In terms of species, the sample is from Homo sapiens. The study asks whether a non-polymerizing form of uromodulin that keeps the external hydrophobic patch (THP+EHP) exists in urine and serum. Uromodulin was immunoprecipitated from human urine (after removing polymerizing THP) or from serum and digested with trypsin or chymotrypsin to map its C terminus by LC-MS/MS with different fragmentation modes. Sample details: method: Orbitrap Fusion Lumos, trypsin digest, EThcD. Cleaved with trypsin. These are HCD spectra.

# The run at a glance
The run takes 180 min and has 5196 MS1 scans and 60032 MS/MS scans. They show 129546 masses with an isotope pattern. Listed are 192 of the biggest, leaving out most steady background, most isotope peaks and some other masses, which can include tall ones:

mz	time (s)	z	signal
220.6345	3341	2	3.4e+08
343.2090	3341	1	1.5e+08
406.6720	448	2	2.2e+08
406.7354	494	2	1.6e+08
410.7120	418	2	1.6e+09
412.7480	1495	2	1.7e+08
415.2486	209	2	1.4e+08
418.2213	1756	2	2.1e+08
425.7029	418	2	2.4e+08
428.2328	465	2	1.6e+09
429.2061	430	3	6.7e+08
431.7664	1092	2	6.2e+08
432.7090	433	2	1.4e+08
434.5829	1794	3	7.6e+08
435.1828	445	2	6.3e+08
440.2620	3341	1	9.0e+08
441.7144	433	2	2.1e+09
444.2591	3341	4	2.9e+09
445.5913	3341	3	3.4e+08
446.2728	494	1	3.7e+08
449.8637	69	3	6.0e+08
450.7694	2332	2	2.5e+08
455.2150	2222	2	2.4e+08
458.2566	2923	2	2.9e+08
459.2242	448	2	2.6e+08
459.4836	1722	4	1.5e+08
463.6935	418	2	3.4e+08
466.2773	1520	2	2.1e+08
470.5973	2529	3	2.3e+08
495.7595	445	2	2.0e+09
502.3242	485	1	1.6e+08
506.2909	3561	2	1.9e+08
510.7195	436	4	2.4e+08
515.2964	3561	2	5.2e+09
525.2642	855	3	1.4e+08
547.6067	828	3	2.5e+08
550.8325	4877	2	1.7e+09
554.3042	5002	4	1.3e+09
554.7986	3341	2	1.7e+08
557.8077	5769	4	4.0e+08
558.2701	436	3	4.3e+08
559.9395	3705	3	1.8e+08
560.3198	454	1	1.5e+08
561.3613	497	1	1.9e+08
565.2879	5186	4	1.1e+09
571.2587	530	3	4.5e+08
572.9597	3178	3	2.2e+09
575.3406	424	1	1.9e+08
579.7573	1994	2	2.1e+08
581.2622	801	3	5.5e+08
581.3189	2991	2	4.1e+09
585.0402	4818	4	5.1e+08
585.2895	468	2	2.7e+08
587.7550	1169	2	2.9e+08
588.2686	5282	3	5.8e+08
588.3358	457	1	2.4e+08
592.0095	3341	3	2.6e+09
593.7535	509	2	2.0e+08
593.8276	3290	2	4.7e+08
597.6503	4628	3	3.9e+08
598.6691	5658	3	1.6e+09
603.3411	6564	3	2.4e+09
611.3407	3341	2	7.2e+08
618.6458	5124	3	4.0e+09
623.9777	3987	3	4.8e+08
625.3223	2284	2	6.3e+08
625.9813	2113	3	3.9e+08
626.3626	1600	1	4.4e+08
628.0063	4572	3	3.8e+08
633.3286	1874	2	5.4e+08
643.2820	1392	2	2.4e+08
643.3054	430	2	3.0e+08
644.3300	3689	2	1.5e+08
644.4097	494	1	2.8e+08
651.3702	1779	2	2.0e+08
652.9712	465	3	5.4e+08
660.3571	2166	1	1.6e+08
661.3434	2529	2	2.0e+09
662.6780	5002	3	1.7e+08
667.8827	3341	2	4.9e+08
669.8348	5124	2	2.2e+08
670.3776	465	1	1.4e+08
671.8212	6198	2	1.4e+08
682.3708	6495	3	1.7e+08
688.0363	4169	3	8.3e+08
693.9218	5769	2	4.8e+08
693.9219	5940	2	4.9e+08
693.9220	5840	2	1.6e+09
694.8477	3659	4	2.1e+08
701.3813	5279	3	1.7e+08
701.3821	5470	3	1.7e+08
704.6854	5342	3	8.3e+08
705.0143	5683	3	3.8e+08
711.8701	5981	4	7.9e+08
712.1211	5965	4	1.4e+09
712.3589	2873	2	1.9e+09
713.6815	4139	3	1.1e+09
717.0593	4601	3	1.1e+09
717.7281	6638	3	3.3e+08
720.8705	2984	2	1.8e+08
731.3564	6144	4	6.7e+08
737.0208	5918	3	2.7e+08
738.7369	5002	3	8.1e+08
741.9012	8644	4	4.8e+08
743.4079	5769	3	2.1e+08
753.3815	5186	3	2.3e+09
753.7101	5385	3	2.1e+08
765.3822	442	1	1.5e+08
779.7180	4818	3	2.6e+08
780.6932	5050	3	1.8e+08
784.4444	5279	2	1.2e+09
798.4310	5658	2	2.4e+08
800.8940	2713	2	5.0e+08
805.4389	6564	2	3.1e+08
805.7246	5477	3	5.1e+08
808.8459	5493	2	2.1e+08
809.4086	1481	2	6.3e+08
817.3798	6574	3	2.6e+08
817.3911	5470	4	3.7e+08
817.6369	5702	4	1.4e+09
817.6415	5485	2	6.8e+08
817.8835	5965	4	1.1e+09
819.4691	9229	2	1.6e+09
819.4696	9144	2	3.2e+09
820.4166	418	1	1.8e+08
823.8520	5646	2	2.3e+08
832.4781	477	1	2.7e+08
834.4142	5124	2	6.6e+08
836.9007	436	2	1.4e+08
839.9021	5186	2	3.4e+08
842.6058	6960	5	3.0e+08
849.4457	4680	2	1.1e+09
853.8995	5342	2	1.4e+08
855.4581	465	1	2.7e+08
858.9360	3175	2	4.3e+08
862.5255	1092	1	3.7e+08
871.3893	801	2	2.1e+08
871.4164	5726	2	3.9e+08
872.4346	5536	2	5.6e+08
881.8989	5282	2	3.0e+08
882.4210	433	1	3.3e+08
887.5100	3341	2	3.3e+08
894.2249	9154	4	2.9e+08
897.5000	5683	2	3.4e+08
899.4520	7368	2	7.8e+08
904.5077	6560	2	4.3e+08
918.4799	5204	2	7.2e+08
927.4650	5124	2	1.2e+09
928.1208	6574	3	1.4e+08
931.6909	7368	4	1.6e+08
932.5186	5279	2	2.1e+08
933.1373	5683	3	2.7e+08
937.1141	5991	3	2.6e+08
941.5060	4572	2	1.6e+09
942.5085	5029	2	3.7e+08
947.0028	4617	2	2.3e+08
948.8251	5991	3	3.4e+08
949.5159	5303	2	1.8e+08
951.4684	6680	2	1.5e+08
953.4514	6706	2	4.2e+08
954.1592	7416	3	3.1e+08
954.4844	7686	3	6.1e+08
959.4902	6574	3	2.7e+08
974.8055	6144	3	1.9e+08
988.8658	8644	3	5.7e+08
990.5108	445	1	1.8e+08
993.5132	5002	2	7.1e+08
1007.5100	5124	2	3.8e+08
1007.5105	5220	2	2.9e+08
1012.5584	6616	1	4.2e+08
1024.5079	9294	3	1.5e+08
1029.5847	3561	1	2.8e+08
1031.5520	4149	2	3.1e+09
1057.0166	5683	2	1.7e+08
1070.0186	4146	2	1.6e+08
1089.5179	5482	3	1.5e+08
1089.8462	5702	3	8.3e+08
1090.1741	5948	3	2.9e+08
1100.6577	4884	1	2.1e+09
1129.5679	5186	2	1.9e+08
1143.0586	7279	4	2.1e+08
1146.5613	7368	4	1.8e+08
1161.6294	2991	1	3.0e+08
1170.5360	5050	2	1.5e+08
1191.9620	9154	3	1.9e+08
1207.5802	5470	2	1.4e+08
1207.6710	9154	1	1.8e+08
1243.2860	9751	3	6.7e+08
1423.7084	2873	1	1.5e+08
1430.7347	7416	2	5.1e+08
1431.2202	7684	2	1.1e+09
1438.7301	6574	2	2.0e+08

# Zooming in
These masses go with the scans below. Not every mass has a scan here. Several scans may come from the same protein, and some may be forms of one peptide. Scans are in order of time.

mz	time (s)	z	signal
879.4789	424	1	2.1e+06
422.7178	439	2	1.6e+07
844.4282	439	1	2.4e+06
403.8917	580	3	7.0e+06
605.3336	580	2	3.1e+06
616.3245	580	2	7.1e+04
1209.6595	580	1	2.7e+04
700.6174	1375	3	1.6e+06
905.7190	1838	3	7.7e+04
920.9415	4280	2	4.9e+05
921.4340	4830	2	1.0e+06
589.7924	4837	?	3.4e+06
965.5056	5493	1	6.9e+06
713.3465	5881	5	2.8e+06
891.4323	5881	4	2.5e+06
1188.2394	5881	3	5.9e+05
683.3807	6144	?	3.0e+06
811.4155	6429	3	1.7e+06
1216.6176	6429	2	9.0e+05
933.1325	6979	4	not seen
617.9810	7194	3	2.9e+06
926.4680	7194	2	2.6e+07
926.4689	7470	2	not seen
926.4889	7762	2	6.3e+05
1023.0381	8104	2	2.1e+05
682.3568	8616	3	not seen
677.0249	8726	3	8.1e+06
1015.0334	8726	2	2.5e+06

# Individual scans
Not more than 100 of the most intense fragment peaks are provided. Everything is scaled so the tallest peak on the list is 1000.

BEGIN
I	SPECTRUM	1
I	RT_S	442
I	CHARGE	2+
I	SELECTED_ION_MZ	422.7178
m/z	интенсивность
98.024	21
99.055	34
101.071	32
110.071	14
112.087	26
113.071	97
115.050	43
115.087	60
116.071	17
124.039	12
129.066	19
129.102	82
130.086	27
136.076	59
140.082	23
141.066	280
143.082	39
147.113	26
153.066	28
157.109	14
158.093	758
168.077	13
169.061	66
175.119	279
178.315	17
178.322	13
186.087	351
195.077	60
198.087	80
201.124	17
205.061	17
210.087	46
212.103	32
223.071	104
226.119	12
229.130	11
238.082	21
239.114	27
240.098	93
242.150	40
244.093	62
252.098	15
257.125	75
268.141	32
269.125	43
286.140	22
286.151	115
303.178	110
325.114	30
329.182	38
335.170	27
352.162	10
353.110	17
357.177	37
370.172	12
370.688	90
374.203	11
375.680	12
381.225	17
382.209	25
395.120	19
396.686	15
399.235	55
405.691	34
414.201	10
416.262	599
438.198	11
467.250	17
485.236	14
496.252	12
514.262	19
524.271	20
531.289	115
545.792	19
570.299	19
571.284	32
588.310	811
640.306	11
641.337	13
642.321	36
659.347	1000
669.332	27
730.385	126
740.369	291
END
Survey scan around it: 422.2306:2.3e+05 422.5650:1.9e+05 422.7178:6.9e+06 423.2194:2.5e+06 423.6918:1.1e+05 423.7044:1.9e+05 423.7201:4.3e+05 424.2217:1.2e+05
Peptide call: NAAGDLQR, probability 99%
Matched peaks: y1 175.12, y2 303.18, y3 416.26, y4 531.29, y5 588.31, y6 659.35, y7 730.39, b2 186.09, b3 257.13, y1-H2O 157.11, y2-NH3 286.15, y3-NH3 399.24, y4-NH3 514.26, y5-H2O 570.30, y5-NH3 571.28, y6-H2O 641.34, y6-NH3 642.32, b2-H2O 168.08, b2-NH3 169.06, b3-H2O 239.11, b3-NH3 240.10, a2 158.09, a3 229.13, parent-NH3++ 414.20, internal AA-CO 115.09, internal AG 129.07, internal AA 143.08, internal LQ 242.15, internal AGD 244.09, internal GDL 286.14, internal DLQ 357.18, imm(Q) 101.07, imm(R-NH3) 112.09

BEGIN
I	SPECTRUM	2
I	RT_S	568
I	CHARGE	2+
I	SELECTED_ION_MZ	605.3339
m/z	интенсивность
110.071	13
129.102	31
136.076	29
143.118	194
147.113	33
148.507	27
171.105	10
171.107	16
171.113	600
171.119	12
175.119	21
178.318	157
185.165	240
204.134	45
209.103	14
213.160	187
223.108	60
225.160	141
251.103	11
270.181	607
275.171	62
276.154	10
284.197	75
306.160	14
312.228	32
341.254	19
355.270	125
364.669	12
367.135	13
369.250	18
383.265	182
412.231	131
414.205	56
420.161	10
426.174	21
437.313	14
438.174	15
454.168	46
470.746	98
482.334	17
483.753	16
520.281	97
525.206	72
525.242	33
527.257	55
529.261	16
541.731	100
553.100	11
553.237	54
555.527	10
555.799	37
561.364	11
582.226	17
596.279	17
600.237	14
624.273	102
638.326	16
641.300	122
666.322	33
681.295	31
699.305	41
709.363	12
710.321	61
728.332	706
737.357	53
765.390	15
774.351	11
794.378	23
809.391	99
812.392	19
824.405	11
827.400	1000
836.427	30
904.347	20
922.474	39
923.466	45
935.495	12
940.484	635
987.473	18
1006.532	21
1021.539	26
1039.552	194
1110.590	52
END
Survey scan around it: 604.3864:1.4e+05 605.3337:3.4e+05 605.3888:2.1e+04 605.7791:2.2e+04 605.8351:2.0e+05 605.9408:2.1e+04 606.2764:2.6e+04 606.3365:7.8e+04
Peptide call: VAVIVSNDHAGK, probability 99%
Matched peaks: y1 147.11, y2 204.13, y3 275.17, y4 412.23, y5 527.26, y6 641.30, y7 728.33, y7++ 364.67, y8 827.40, y8++ 414.21, y9 940.48, y9++ 470.75, y10 1039.55, y10++ 520.28, y11 1110.59, y11++ 555.80, b2 171.11, b3 270.18, b4 383.27, b5 482.33, b9 935.50, b10 1006.53, y1-H2O 129.10, y6-NH3 624.27, y7-H2O 710.32, y8-H2O 809.39, y9-H2O 922.47, y9-NH3 923.47, y10-H2O 1021.54, a2 143.12, a4 355.27, internal VI-CO 185.17, internal HA 209.10, internal VI 213.16, internal AVI 284.20, internal VIV 312.23, internal NDH 367.14, internal NDHA 438.17, internal SNDH 454.17, imm(H) 110.07

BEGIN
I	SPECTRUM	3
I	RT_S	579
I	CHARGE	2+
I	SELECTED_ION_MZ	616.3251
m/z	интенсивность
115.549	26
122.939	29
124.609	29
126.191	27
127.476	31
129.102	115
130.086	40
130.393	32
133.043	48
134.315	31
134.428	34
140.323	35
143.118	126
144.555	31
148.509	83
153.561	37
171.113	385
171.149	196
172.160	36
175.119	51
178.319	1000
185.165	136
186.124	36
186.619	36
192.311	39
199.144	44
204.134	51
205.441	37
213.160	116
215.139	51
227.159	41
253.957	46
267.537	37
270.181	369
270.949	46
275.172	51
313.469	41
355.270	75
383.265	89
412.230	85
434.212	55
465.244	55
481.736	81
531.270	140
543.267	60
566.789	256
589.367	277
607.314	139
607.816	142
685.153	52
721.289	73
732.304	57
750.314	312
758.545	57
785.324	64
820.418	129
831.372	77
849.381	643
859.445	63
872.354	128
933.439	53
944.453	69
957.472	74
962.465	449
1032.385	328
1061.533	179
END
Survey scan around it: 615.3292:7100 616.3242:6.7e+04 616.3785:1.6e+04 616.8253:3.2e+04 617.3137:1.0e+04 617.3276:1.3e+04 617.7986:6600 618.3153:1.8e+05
Relative to scan 2, the neutral mass is about 21.98 Da heavier. Recurring here: that scan's b2, b3, b4, y2, y3 and y4. Moved by the same mass, divided by the ion's charge: scan 2's b9 to 957.47, y7 to 750.31, y8 to 849.38, y9 to 962.47, y9++ to 481.74.
Peptide call: VAVIVSNDHAGK with a sodium ion in place of a proton (+21.982 Da) (unlocalised), probability 90%
Matched peaks: y2 204.13, y3 275.17, y4 412.23, y7 750.31, y8 849.38, y9 962.47, y9++ 481.74, y10 1061.53, y10++ 531.27, y11++ 566.79, b2 171.11, b3 270.18, b4 383.27, b8 820.42, b9 957.47, b11++ 543.27, y1-H2O 129.10, y1-NH3 130.09, y2-H2O 186.12, y7-H2O 732.30, y8-H2O 831.37, y9-H2O 944.45, a2 143.12, a4 355.27, parent-H2O++ 607.31, parent-NH3++ 607.82, internal VI-CO 185.17, internal VI 213.16

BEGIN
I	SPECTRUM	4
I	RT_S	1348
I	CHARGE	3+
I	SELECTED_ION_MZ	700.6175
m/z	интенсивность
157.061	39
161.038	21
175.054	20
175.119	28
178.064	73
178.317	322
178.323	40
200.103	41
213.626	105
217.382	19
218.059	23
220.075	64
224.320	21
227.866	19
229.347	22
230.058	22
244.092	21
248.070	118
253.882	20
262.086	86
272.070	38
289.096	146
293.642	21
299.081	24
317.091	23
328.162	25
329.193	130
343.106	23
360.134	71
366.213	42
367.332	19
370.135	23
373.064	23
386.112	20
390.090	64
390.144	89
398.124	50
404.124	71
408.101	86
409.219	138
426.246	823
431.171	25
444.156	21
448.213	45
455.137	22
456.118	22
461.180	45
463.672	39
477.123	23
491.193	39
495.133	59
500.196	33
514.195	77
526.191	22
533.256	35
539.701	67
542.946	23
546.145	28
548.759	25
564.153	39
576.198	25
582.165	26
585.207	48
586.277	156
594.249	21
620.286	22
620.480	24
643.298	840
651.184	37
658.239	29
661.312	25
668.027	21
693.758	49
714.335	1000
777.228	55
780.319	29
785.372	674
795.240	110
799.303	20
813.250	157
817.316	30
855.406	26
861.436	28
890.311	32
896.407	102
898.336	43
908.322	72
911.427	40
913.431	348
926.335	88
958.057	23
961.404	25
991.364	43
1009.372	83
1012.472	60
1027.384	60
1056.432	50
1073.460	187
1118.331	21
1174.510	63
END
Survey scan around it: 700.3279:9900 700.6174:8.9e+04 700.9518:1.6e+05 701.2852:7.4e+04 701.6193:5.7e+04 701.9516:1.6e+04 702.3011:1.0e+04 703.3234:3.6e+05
Peptide call: C[+57.0215]SC[+57.0215]SSSSGLTC[+57.0215]QAAGC[+57.0215]PPGR, probability 99%
Matched peaks: y1 175.12, y3 329.19, y4 426.25, y4++ 213.63, y5 586.28, y5++ 293.64, y6 643.30, y7 714.34, y8 785.37, y9 913.43, y10 1073.46, y11 1174.51, b2 248.07, b3 408.10, b4 495.13, b5 582.17, b8 813.25, b9 926.34, b10 1027.38, y4-NH3 409.22, y9-NH3 896.41, y10-NH3 1056.43, y19-H2O++ 961.40, b2-H2O 230.06, b3-H2O 390.09, b4-H2O 477.12, b5-H2O 564.15, b6-H2O 651.18, b8-H2O 795.24, b9-H2O 908.32, b10-H2O 1009.37, a2 220.08, a9 898.34, internal QA 200.10, internal GC[+57.0215] 218.06, internal TC[+57.0215] 262.09, internal C[+57.0215]Q 289.10, internal QAAG 328.16, internal C[+57.0215]QA 360.13, internal TC[+57.0215]Q 390.14, internal C[+57.0215]QAA 431.17, internal TC[+57.0215]QA 461.18

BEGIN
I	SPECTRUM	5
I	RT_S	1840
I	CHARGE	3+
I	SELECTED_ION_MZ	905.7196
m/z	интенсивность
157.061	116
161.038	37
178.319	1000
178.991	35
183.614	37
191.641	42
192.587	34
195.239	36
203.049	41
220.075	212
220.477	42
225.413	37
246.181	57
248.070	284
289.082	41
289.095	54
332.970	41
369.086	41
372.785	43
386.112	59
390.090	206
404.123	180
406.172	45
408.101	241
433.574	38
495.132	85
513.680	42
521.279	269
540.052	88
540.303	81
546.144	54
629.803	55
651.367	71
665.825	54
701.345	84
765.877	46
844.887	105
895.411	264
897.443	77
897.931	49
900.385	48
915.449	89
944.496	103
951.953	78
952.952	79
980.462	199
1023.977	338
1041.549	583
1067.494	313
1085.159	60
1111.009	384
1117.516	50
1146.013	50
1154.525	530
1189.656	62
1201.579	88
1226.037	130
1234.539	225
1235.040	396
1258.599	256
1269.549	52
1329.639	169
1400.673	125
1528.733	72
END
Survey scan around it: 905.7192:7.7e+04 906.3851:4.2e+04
Compared with scan 4, the neutral mass is about 615.31 Da heavier. Shared peaks include scan 4's b2, b3 and b4. Shifted by that mass, divided by the ion's charge: that scan's y3 to 944.50 (y8 here), y4 to 1041.55 (y9 here), y4++ to 521.28 (y9++ here), y5 to 1201.58 (y10 here), y6 to 1258.60 (y11 here).
Peptide call: C[+57.0215]SC[+57.0215]SSSSGLTC[+57.0215]QAAGC[+57.0215]PPGRVC[+57.0215]EVK, probability 99%
Matched peaks: y2 246.18, y8 944.50, y9 1041.55, y9++ 521.28, y10 1201.58, y11 1258.60, y11++ 629.80, y12 1329.64, y13 1400.67, y14 1528.73, y15++ 844.89, y16++ 895.41, y17++ 951.95, y18++ 980.46, y19++ 1023.98, y20++ 1067.49, y21++ 1111.01, y22++ 1154.53, y23++ 1234.54, b2 248.07, b3 408.10, b4 495.13, y22-NH3++ 1146.01, y23-NH3++ 1226.04, y24-NH3++ 1269.55, b3-H2O 390.09, a2 220.08, internal C[+57.0215]Q 289.10, y23++ M+1 1235.04

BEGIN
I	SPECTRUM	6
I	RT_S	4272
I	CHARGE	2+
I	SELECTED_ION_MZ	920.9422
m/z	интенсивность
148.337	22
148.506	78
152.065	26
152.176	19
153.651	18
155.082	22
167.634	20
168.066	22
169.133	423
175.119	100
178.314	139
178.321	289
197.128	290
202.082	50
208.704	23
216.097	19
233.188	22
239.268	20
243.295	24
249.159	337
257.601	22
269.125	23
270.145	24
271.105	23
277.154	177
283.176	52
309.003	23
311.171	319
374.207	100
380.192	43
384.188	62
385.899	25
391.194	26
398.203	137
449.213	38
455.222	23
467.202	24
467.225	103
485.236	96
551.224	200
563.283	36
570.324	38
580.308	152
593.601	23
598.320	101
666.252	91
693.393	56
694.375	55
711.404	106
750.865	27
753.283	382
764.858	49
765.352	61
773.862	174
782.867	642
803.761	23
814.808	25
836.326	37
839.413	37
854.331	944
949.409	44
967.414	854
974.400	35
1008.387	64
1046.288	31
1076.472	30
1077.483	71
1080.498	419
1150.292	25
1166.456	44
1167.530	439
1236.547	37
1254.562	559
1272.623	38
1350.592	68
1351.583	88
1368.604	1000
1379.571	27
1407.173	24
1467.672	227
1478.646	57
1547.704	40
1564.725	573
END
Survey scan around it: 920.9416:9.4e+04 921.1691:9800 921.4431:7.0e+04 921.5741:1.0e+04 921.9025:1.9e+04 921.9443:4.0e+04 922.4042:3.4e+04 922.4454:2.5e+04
Peptide call: YLPVNSSLLTSDC[+57.0215]SER, probability 99%
Matched peaks: y1 175.12, y3 391.19, y4 551.22, y5 666.25, y6 753.28, y7 854.33, y8 967.41, y9 1080.50, y10 1167.53, y11 1254.56, y12 1368.60, y13 1467.67, y14 1564.73, y14++ 782.87, y15++ 839.41, b2 277.15, b3 374.21, y7-H2O 836.33, y8-H2O 949.41, y11-H2O 1236.55, y12-H2O 1350.59, y12-NH3 1351.58, y14-NH3 1547.70, y14-H2O++ 773.86, a2 249.16, internal PV-CO 169.13, internal PV 197.13, internal NS 202.08, internal PVN 311.17, internal PVNS 398.20, internal PVNSS 485.24, internal PVNSSL 598.32

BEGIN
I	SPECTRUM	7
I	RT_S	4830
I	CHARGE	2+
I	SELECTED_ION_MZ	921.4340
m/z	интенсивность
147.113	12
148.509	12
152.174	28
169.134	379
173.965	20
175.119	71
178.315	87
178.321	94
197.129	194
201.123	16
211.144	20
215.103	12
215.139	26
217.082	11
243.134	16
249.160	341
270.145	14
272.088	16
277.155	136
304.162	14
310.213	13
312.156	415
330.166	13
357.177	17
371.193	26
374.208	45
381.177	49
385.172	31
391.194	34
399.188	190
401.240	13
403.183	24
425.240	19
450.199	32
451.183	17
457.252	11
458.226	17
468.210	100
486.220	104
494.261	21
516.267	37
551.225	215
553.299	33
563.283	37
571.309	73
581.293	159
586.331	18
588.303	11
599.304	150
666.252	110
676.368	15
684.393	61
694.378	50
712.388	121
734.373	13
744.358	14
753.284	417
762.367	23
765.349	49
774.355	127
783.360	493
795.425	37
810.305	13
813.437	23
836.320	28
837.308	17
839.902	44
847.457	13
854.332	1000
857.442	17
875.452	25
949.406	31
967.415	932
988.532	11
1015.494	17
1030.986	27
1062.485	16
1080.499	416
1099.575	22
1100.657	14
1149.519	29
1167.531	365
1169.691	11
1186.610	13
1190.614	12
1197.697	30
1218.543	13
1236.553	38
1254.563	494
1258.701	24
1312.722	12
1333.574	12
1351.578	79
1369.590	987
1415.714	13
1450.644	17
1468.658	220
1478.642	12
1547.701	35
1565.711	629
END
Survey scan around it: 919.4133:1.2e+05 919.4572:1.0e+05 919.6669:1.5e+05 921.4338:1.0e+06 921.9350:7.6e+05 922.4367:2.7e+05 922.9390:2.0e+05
Against scan 6, the neutral mass is about 0.98 Da heavier. Recurring here: that scan's y4, y5, y6, y7, y8, y9, y10 and y11. Moved by the same mass, divided by the ion's charge: that scan's y12 to 1369.59, y13 to 1468.66, y14 to 1565.71, y14++ to 783.36, y15++ to 839.90.
Peptide call: YLPVN[+0.9840]SSLLTSDC[+57.0215]SER, probability 99%
Matched peaks: y1 175.12, y2 304.16, y3 391.19, y4 551.23, y5 666.25, y6 753.28, y7 854.33, y8 967.42, y9 1080.50, y10 1167.53, y11 1254.56, y12 1369.59, y13 1468.66, y14 1565.71, y14++ 783.36, y15++ 839.90, b2 277.16, b3 374.21, b5 588.30, b7 762.37, b8 875.45, b9 988.53, y7-H2O 836.32, y7-NH3 837.31, y8-H2O 949.41, y9-H2O 1062.49, y10-H2O 1149.52, y11-H2O 1236.55, y12-H2O 1351.58, y13-H2O 1450.64, y14-H2O 1547.70, y14-H2O++ 774.36, b7-H2O 744.36, b8-H2O 857.44, a2 249.16, a7 734.37, a8 847.46, internal PV-CO 169.13, internal PV 197.13, internal SL 201.12, internal LP 211.14, internal VN[+0.9840] 215.10, internal LT 215.14, internal SE 217.08, internal LPV 310.21, internal PVN[+0.9840] 312.16, internal PVN[+0.9840]S 399.19, internal SSLL 401.24, internal N[+0.9840]SSL 403.18, internal LPVN[+0.9840] 425.24, internal PVN[+0.9840]SS 486.22, internal PVN[+0.9840]SSL 599.30

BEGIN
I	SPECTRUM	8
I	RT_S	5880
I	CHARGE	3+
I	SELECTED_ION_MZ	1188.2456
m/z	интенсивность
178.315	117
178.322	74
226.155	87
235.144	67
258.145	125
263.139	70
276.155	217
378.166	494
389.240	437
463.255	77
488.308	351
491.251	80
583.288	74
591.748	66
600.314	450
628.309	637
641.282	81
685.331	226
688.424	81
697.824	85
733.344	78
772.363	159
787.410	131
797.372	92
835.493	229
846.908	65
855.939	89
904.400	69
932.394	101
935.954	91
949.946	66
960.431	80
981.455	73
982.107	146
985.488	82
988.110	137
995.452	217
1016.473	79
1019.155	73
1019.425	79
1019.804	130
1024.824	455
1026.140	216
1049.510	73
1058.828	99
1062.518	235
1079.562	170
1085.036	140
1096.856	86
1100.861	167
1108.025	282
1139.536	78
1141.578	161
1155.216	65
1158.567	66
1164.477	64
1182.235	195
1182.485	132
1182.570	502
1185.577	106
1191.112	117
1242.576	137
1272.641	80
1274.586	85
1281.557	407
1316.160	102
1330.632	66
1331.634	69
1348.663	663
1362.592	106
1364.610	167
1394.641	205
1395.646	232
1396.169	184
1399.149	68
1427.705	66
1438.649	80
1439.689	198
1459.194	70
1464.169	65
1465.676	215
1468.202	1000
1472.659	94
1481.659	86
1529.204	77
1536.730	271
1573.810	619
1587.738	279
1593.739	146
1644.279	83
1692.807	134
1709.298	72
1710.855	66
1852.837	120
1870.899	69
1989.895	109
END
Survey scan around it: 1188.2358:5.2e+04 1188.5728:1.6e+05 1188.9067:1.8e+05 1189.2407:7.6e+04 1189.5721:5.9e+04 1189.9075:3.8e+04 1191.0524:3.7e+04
Peptide call: VYDLHGSC[+57.0215]SYVLAQVC[+57.0215]HPKPGDEDFSIVLEK, probability 90%
Matched peaks: y2 276.16, y3 389.24, y4 488.31, y6 688.42, y7 835.49, y9 1079.56, y12 1348.66, y14 1573.81, y14++ 787.41, y15 1710.86, y15++ 855.94, y16 1870.90, y16++ 935.95, y17++ 985.49, y18++ 1049.51, y19++ 1085.04, y20++ 1141.58, y21++ 1191.11, y22++ 1272.64, y23++ 1316.16, y24++ 1396.17, y25++ 1439.69, y26++ 1468.20, y27++ 1536.73, y28+++ 1062.52, y29+++ 1100.86, y30+++ 1155.22, b2 263.14, b3 378.17, b4 491.25, b5 628.31, b6 685.33, b7 772.36, b8 932.39, b9 1019.43, b10 1182.49, b10++ 591.75, b11 1281.56, b11++ 641.28, b12 1394.64, b12++ 697.82, b13 1465.68, b13++ 733.34, b14 1593.74, b14++ 797.37, b15 1692.81, b15++ 846.91, b16 1852.84, b17 1989.90, b17++ 995.45, b19++ 1108.03, b22++ 1242.58, b24++ 1364.61, b26++ 1481.66, b28++ 1587.74, b29++ 1644.28, y2-H2O 258.15, y12-NH3 1331.63, y26-H2O++ 1459.19, b10-H2O 1164.48, b26-H2O++ 1472.66, b27-H2O++ 1529.20, a2 235.14, a4 463.26, a5 600.31, a8 904.40, parent-H2O+++ 1182.24, parent-NH3+++ 1182.57, internal PK 226.16, b12 M+1 1395.65

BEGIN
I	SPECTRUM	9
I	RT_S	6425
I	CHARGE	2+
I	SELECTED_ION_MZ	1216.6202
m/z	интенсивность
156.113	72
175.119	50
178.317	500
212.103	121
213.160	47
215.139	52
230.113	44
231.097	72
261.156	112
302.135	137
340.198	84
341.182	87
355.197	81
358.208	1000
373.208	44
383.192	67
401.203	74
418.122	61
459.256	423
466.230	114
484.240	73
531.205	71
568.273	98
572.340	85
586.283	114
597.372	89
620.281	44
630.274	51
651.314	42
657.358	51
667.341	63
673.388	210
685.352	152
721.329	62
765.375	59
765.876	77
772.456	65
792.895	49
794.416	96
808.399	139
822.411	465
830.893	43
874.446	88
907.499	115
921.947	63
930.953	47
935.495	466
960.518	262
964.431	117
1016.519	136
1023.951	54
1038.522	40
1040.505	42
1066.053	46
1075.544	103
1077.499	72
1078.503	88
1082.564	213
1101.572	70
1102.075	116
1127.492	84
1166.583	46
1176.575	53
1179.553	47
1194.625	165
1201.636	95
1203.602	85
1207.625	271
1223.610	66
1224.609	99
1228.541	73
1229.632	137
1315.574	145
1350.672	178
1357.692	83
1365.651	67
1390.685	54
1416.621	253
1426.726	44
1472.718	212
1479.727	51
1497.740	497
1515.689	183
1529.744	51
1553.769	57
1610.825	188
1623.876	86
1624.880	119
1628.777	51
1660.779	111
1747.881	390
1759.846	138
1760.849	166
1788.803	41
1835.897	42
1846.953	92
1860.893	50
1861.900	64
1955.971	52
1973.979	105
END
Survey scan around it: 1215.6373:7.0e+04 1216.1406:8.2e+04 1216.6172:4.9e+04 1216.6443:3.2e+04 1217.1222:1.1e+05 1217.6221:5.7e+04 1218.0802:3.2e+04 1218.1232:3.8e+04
Peptide call: TEAVGQVHIFFQDGMVTLTPNK, probability 99%
Matched peaks: y2 261.16, y3 358.21, y4 459.26, y5 572.34, y6 673.39, y7 772.46, y9 960.52, y10 1075.54, y11 1203.60, y12 1350.67, y13 1497.74, y14 1610.83, y15 1747.88, y15++ 874.45, y16 1846.95, y18++ 1016.52, y19++ 1066.05, y20++ 1101.57, b2 231.10, b3 302.14, b4 401.20, b6 586.28, b7 685.35, b8 822.41, b9 935.50, b10 1082.56, b11 1229.63, b12 1357.69, b13 1472.72, b14 1529.74, b14++ 765.38, b15 1660.78, b15++ 830.89, b16 1759.85, b17 1860.89, b17++ 930.95, b18 1973.98, y3-H2O 340.20, y3-NH3 341.18, y13-H2O 1479.73, b4-H2O 383.19, b6-H2O 568.27, b7-H2O 667.34, b17-H2O++ 921.95, b18-H2O 1955.97, a4 373.21, a7 657.36, a8 794.42, a9 907.50, a11 1201.64, internal PN 212.10, internal TL 215.14, b14++ M+1 765.88, y20++ M+1 1102.08, b16 M+1 1760.85, b17 M+1 1861.90

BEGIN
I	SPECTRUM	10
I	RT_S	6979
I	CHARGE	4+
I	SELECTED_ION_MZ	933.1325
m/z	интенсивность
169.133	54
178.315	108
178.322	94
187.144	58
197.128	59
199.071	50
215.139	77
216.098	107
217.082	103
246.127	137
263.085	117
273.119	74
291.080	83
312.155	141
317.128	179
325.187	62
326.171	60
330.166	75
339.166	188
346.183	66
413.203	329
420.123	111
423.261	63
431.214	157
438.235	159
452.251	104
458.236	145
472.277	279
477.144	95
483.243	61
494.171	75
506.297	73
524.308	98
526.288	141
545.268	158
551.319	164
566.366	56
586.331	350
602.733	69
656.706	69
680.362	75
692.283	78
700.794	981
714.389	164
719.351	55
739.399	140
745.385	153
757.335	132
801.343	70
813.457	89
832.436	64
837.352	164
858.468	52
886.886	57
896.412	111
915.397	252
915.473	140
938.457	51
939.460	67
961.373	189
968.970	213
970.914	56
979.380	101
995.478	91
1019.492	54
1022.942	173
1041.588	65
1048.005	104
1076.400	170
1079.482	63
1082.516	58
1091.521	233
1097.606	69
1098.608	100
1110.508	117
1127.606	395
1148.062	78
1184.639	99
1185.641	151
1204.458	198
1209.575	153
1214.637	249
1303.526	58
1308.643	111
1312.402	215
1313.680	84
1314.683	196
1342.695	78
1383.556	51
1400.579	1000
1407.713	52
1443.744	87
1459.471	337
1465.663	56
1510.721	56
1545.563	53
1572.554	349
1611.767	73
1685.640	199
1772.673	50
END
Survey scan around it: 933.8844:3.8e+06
Peptide call: C[+39.9949]FEGC[+57.0215]EC[+57.0215]DDRFLLSQGVC[+57.0215]IPVQDC[+57.0215]GC[+57.0215]THNGR, probability 75%
Matched peaks: y3 346.18, y4 483.24, y7 801.34, y8 961.37, y9 1076.40, y10 1204.46, y10++ 602.73, y11 1303.53, y12 1400.58, y12++ 700.79, y13++ 757.34, y14++ 837.35, y15++ 886.89, y16++ 915.40, y18++ 1022.94, y19++ 1079.48, b2 291.08, b3 420.12, b4 477.14, b10 1312.40, b10++ 656.71, b11 1459.47, b12 1572.55, b13 1685.64, b14 1772.67, b16++ 979.38, y12-NH3 1383.56, y12-NH3++ 692.28, y17-NH3++ 970.91, a2 263.09, internal PV-CO 169.13, internal PV 197.13, internal SQ 216.10, internal SQG 273.12, internal GVC[+57.0215] 317.13, internal PVQ 325.19, internal FEGC[+57.0215] 494.17

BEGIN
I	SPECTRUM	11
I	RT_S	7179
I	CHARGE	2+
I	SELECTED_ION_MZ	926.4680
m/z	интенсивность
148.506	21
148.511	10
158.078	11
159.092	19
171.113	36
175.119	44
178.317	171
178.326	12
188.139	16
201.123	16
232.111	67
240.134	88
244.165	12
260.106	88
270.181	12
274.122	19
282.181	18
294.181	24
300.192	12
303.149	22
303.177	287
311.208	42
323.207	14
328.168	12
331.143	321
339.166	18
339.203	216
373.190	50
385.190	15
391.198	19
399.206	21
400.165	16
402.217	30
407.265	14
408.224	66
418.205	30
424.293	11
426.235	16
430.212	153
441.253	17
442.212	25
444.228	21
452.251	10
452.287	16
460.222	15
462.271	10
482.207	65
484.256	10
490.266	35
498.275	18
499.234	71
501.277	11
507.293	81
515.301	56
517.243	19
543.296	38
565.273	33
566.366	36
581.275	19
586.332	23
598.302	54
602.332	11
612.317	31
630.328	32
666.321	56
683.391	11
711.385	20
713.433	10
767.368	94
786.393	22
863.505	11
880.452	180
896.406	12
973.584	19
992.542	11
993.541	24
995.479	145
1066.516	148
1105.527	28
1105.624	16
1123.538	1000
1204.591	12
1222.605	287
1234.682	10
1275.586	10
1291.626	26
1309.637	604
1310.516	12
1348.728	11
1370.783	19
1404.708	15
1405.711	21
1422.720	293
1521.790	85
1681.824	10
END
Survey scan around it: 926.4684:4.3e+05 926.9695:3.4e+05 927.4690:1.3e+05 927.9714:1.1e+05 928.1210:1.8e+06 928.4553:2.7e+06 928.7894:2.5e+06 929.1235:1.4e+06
Peptide call: GLC[+57.0215]VLSVGAN[+0.9840]LTTFDGAR, probability 99%
Matched peaks: y1 175.12, y3 303.18, y4 418.21, y5 565.27, y6 666.32, y7 767.37, y8 880.45, y9 995.48, y10 1066.52, y11 1123.54, y12 1222.61, y13 1309.64, y14 1422.72, y15 1521.79, y16 1681.82, b2 171.11, b3 331.14, b4 430.21, b5 543.30, b6 630.33, y11-H2O 1105.53, y12-H2O 1204.59, y13-H2O 1291.63, y14-H2O 1404.71, b6-H2O 612.32, b7-H2O 711.39, a3 303.15, a4 402.22, a5 515.30, a6 602.33, internal LS 201.12, internal C[+57.0215]V-CO 232.11, internal C[+57.0215]V 260.11, internal LC[+57.0215] 274.12, internal VLS-H2O 282.18, internal VLS 300.19, internal LC[+57.0215]V 373.19, internal C[+57.0215]VLS 460.22, y14-H2O M+1 1405.71

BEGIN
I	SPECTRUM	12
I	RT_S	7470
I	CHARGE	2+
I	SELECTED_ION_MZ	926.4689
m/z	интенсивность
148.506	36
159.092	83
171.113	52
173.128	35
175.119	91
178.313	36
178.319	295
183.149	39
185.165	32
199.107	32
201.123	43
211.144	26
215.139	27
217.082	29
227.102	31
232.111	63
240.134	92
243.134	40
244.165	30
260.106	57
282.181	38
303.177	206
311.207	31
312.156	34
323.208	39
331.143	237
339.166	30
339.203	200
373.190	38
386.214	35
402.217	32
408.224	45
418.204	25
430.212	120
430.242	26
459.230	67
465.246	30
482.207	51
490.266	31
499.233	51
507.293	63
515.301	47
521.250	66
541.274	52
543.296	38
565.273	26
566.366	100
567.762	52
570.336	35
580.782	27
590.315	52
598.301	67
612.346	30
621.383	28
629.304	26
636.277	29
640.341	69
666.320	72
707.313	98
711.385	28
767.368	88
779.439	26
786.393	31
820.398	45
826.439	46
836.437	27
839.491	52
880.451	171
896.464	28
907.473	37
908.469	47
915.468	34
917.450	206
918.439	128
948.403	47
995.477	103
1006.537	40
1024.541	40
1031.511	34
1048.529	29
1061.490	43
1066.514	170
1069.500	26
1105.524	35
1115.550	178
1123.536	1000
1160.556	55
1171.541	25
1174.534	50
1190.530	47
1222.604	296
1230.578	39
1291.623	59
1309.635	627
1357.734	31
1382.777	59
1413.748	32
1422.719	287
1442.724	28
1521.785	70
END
Same precursor as scan 11, but 5 min later. Shared peaks include scan 11's y8, y9, y10, y11, y12, y13, y14 and y15.
Peptide call: GLC[+57.0215]VLSVGAN[+0.9840]LTTFDGAR, probability 99%
Matched peaks: y1 175.12, y3 303.18, y4 418.20, y5 565.27, y6 666.32, y7 767.37, y8 880.45, y9 995.48, y10 1066.51, y11 1123.54, y12 1222.60, y13 1309.64, y14 1422.72, y15 1521.79, b2 171.11, b3 331.14, b4 430.21, b5 543.30, y11-H2O 1105.52, y13-H2O 1291.62, b7-H2O 711.39, a4 402.22, a5 515.30, internal LS-CO 173.13, internal LS 201.12, internal LT 215.14, internal C[+57.0215]V-CO 232.11, internal C[+57.0215]V 260.11, internal LC[+57.0215]V 373.19

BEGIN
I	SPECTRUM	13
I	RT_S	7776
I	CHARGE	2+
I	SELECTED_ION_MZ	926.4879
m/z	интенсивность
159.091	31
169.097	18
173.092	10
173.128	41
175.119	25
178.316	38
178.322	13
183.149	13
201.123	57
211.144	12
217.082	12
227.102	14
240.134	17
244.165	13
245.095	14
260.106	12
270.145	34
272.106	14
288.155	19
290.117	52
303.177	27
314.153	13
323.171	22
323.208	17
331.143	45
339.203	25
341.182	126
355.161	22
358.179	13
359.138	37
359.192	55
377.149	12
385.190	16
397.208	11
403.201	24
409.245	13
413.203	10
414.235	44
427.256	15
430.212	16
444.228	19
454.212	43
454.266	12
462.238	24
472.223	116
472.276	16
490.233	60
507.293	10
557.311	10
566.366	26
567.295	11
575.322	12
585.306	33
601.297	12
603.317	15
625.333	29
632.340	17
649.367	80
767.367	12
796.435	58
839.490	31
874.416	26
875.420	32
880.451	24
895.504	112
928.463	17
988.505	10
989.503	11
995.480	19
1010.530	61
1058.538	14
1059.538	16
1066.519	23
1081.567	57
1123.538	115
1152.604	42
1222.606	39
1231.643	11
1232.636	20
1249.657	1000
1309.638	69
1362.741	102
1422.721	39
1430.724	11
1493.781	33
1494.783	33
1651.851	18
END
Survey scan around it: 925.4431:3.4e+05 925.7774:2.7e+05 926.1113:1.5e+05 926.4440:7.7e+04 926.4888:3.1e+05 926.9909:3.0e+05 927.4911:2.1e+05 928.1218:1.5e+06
Peptide call: GLC[+57.0215]VLSVGAN[+0.9840]LTTFDGAR, probability 35%
Matched peaks: y1 175.12, y3 303.18, y7 767.37, y8 880.45, y9 995.48, y10 1066.52, y11 1123.54, y12 1222.61, y13 1309.64, y14 1422.72, b3 331.14, b4 430.21

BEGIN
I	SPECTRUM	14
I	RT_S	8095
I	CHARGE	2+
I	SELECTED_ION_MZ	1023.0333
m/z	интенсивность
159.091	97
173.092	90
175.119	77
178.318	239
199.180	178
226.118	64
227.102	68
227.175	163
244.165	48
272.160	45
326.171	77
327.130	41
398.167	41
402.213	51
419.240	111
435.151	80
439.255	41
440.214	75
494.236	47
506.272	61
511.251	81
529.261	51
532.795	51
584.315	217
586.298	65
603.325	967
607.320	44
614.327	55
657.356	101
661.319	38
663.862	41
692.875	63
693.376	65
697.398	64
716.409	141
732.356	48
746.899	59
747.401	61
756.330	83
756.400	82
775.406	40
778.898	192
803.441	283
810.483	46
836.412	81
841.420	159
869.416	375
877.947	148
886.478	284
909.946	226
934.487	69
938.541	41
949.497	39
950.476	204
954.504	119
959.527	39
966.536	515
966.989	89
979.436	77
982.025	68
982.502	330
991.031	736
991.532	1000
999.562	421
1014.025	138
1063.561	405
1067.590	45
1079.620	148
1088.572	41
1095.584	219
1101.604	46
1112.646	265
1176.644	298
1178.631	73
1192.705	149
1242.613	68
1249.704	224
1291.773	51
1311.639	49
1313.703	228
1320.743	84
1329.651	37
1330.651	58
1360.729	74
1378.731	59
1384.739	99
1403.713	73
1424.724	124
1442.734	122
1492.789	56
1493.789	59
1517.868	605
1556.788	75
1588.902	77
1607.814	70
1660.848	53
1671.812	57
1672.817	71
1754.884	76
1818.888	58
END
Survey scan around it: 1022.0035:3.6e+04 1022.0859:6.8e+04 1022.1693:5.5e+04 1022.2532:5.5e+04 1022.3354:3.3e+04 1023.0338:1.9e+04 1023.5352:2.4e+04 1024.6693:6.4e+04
Peptide call: LLFDGDAHLLM[+15.9949]SIPSPFR, probability 99%
Matched peaks: y1 175.12, y3 419.24, y4 506.27, y5 603.33, y6 716.41, y7 803.44, y8 950.48, y9 1063.56, y10 1176.64, y11 1313.70, y11++ 657.36, y12 1384.74, y12++ 692.88, y14 1556.79, y14++ 778.90, y15 1671.81, y15++ 836.41, y16 1818.89, y16++ 909.95, b2 227.18, b6 661.32, b7 732.36, b8 869.42, b9 982.50, b10 1095.58, b11 1242.61, b12 1329.65, b13 1442.73, y3-NH3 402.21, y5-NH3 586.30, y8-CH4SO 886.48, y9-CH4SO 999.56, y10-CH4SO 1112.65, y11-CH4SO 1249.70, y12-CH4SO 1320.74, y14-CH4SO 1492.79, y14-CH4SO++ 746.90, y15-CH4SO 1607.81, y16-CH4SO 1754.88, y16-CH4SO++ 877.95, b12-H2O 1311.64, b13-CH4SO 1378.73, b13-H2O 1424.72, a2 199.18, a8 841.42, a9 954.50, a10 1067.59, parent-CH4SO++ 991.03, parent-H2O++ 1014.03, internal FDGD 435.15, y12++ M+1 693.38, y14-CH4SO++ M+1 747.40, parent-CH4SO++ M+1 991.53, b12 M+1 1330.65, y14-CH4SO M+1 1493.79, y15 M+1 1672.82

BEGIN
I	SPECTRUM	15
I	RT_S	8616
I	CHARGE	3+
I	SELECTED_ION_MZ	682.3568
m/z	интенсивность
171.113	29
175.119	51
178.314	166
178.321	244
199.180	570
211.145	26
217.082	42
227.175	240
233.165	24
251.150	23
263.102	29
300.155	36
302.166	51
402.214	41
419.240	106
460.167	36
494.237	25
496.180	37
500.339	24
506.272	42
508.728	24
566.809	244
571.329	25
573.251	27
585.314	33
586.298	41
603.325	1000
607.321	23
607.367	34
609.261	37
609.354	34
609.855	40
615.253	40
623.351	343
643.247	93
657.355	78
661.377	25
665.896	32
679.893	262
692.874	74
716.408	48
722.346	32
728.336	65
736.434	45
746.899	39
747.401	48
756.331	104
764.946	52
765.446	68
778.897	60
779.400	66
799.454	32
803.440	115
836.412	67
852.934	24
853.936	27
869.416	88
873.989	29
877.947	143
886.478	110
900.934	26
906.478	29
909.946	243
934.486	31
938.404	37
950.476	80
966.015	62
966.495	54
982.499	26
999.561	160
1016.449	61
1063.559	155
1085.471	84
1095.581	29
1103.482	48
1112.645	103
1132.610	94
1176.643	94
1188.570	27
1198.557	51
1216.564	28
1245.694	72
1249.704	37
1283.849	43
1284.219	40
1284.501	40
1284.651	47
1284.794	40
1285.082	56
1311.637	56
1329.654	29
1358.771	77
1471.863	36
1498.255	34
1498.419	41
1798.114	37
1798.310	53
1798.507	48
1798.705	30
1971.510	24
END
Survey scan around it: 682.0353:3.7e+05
Same neutral mass as scan 14, at another charge, but 9 min later. Shared peaks include that scan's y8, y9, y10, y11++, y12++, y14++, y15++ and y16++.
Peptide call: LLFDGDAHLLM[+15.9949]SIPSPFR, probability 99%
Matched peaks: y1 175.12, y3 419.24, y4 506.27, y5 603.33, y5++ 302.17, y6 716.41, y7 803.44, y8 950.48, y9 1063.56, y10 1176.64, y11++ 657.36, y12++ 692.87, y14++ 778.90, y15++ 836.41, y16++ 909.95, y17++ 966.50, b2 227.18, b8 869.42, b9 982.50, b10 1095.58, b12 1329.65, y3-NH3 402.21, y5-H2O 585.31, y5-NH3 586.30, y8-CH4SO 886.48, y9-CH4SO 999.56, y10-CH4SO 1112.65, y11-CH4SO 1249.70, y14-CH4SO++ 746.90, y16-CH4SO++ 877.95, y16-H2O++ 900.93, y17-CH4SO++ 934.49, b12-H2O 1311.64, a2 199.18, internal IP 211.15, internal HL 251.15, internal FD 263.10, y14-CH4SO++ M+1 747.40, y14++ M+1 779.40

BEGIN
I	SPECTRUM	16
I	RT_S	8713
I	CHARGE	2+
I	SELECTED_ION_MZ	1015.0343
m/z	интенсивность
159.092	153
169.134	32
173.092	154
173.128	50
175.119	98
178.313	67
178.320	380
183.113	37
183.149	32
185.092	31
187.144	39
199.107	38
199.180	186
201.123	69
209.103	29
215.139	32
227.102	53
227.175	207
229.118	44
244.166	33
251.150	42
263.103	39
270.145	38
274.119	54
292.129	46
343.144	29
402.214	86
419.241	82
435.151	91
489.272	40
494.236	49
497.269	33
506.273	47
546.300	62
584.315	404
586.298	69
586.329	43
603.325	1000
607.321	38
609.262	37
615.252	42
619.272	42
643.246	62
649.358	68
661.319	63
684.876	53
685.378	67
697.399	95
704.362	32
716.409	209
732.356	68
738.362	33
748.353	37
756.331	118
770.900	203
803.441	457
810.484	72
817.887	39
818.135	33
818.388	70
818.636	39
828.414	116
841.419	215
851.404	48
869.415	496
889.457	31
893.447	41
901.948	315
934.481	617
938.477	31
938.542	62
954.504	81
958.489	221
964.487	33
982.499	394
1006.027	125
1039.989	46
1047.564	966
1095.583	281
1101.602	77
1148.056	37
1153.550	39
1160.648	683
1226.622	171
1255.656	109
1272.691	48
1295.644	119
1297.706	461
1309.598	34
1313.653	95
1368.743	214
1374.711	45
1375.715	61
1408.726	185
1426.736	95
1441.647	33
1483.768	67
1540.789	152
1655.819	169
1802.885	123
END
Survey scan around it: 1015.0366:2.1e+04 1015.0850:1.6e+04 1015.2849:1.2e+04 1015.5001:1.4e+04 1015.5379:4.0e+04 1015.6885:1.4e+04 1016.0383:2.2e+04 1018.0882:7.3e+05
Compared with scan 15, this peptide measures about 15.99 Da lighter. The peaks in common include scan 15's b9, b10, y1, y3, y4, y5, y6 and y7. Shifted by that mass, divided by the ion's charge: that scan's b12 to 1313.65, y8 to 934.48, y9 to 1047.56, y10 to 1160.65, y11++ to 649.36.
Peptide call: LLFDGDAHLLMSIPSPFR, probability 99%
Matched peaks: y1 175.12, y3 419.24, y4 506.27, y5 603.33, y6 716.41, y7 803.44, y8 934.48, y9 1047.56, y10 1160.65, y11 1297.71, y11++ 649.36, y12 1368.74, y12++ 684.88, y13 1483.77, y14 1540.79, y14++ 770.90, y15 1655.82, y15++ 828.41, y16 1802.89, y16++ 901.95, y17++ 958.49, b2 227.18, b4 489.27, b6 661.32, b7 732.36, b8 869.42, b9 982.50, b10 1095.58, b11 1226.62, b12 1313.65, b13 1426.74, y3-NH3 402.21, y5-NH3 586.30, b8-H2O 851.40, b9-H2O 964.49, b12-H2O 1295.64, b13-H2O 1408.73, a2 199.18, a7 704.36, a8 841.42, a9 954.50, parent-H2O++ 1006.03, internal SI-CO 173.13, internal SI-H2O 183.11, internal PS 185.09, internal SI 201.12, internal AH 209.10, internal HL 251.15, internal FD 263.10, internal FDGD 435.15, y12++ M+1 685.38

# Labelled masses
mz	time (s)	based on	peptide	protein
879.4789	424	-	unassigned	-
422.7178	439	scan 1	NAAGDLQR	FCGBP
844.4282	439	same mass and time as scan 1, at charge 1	NAAGDLQR	FCGBP
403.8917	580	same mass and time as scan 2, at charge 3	VAVIVSNDHAGK	FCGBP
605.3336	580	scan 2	VAVIVSNDHAGK	FCGBP
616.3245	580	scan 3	VAVIVSNDHAGK + a sodium ion in place of a proton (+21.982 Da) (site open)	FCGBP
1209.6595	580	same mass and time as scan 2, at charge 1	VAVIVSNDHAGK	FCGBP
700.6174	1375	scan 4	C[+57.0215]SC[+57.0215]SSSSGLTC[+57.0215]QAAGC[+57.0215]PPGR	FCGBP
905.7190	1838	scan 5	C[+57.0215]SC[+57.0215]SSSSGLTC[+57.0215]QAAGC[+57.0215]PPGRVC[+57.0215]EVK	FCGBP
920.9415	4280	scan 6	YLPVNSSLLTSDC[+57.0215]SER	FCGBP
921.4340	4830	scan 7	YLPVN[+0.9840]SSLLTSDC[+57.0215]SER	FCGBP
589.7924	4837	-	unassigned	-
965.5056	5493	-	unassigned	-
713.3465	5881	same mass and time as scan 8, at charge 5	VYDLHGSC[+57.0215]SYVLAQVC[+57.0215]HPKPGDEDFSIVLEK	FCGBP
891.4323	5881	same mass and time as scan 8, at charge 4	VYDLHGSC[+57.0215]SYVLAQVC[+57.0215]HPKPGDEDFSIVLEK	FCGBP
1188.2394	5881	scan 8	VYDLHGSC[+57.0215]SYVLAQVC[+57.0215]HPKPGDEDFSIVLEK	FCGBP
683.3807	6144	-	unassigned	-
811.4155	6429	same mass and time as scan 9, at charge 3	TEAVGQVHIFFQDGMVTLTPNK	FCGBP
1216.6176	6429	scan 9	TEAVGQVHIFFQDGMVTLTPNK	FCGBP
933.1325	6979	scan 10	C[+39.9949]FEGC[+57.0215]EC[+57.0215]DDRFLLSQGVC[+57.0215]IPVQDC[+57.0215]GC[+57.0215]THNGR (uncertain)	FCGBP, if the peptide is right
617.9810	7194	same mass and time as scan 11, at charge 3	GLC[+57.0215]VLSVGAN[+0.9840]LTTFDGAR	FCGBP
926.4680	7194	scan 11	GLC[+57.0215]VLSVGAN[+0.9840]LTTFDGAR	FCGBP
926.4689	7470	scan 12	GLC[+57.0215]VLSVGAN[+0.9840]LTTFDGAR	FCGBP
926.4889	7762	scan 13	GLC[+57.0215]VLSVGAN[+0.9840]LTTFDGAR (only a guess)	FCGBP, if the peptide is right
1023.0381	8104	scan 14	LLFDGDAHLLM[+15.9949]SIPSPFR	FCGBP
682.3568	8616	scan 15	LLFDGDAHLLM[+15.9949]SIPSPFR	FCGBP
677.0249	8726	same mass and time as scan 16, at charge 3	LLFDGDAHLLMSIPSPFR	FCGBP
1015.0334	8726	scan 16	LLFDGDAHLLMSIPSPFR	FCGBP

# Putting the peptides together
- Scans 1, 2, 3, 4, 5, 6, 7, 8, 9, 11, 12, 14, 15 and 16: 9 peptides of IgGFc-binding protein (FCGBP, Q9Y6R7). These scans cover residues 4871-4909, 4962-4979, 5182-5222, 5233-5250, 5288-5309 and 5356-5367 of its 5405 residues. Scans 10 and 13 may belong here too.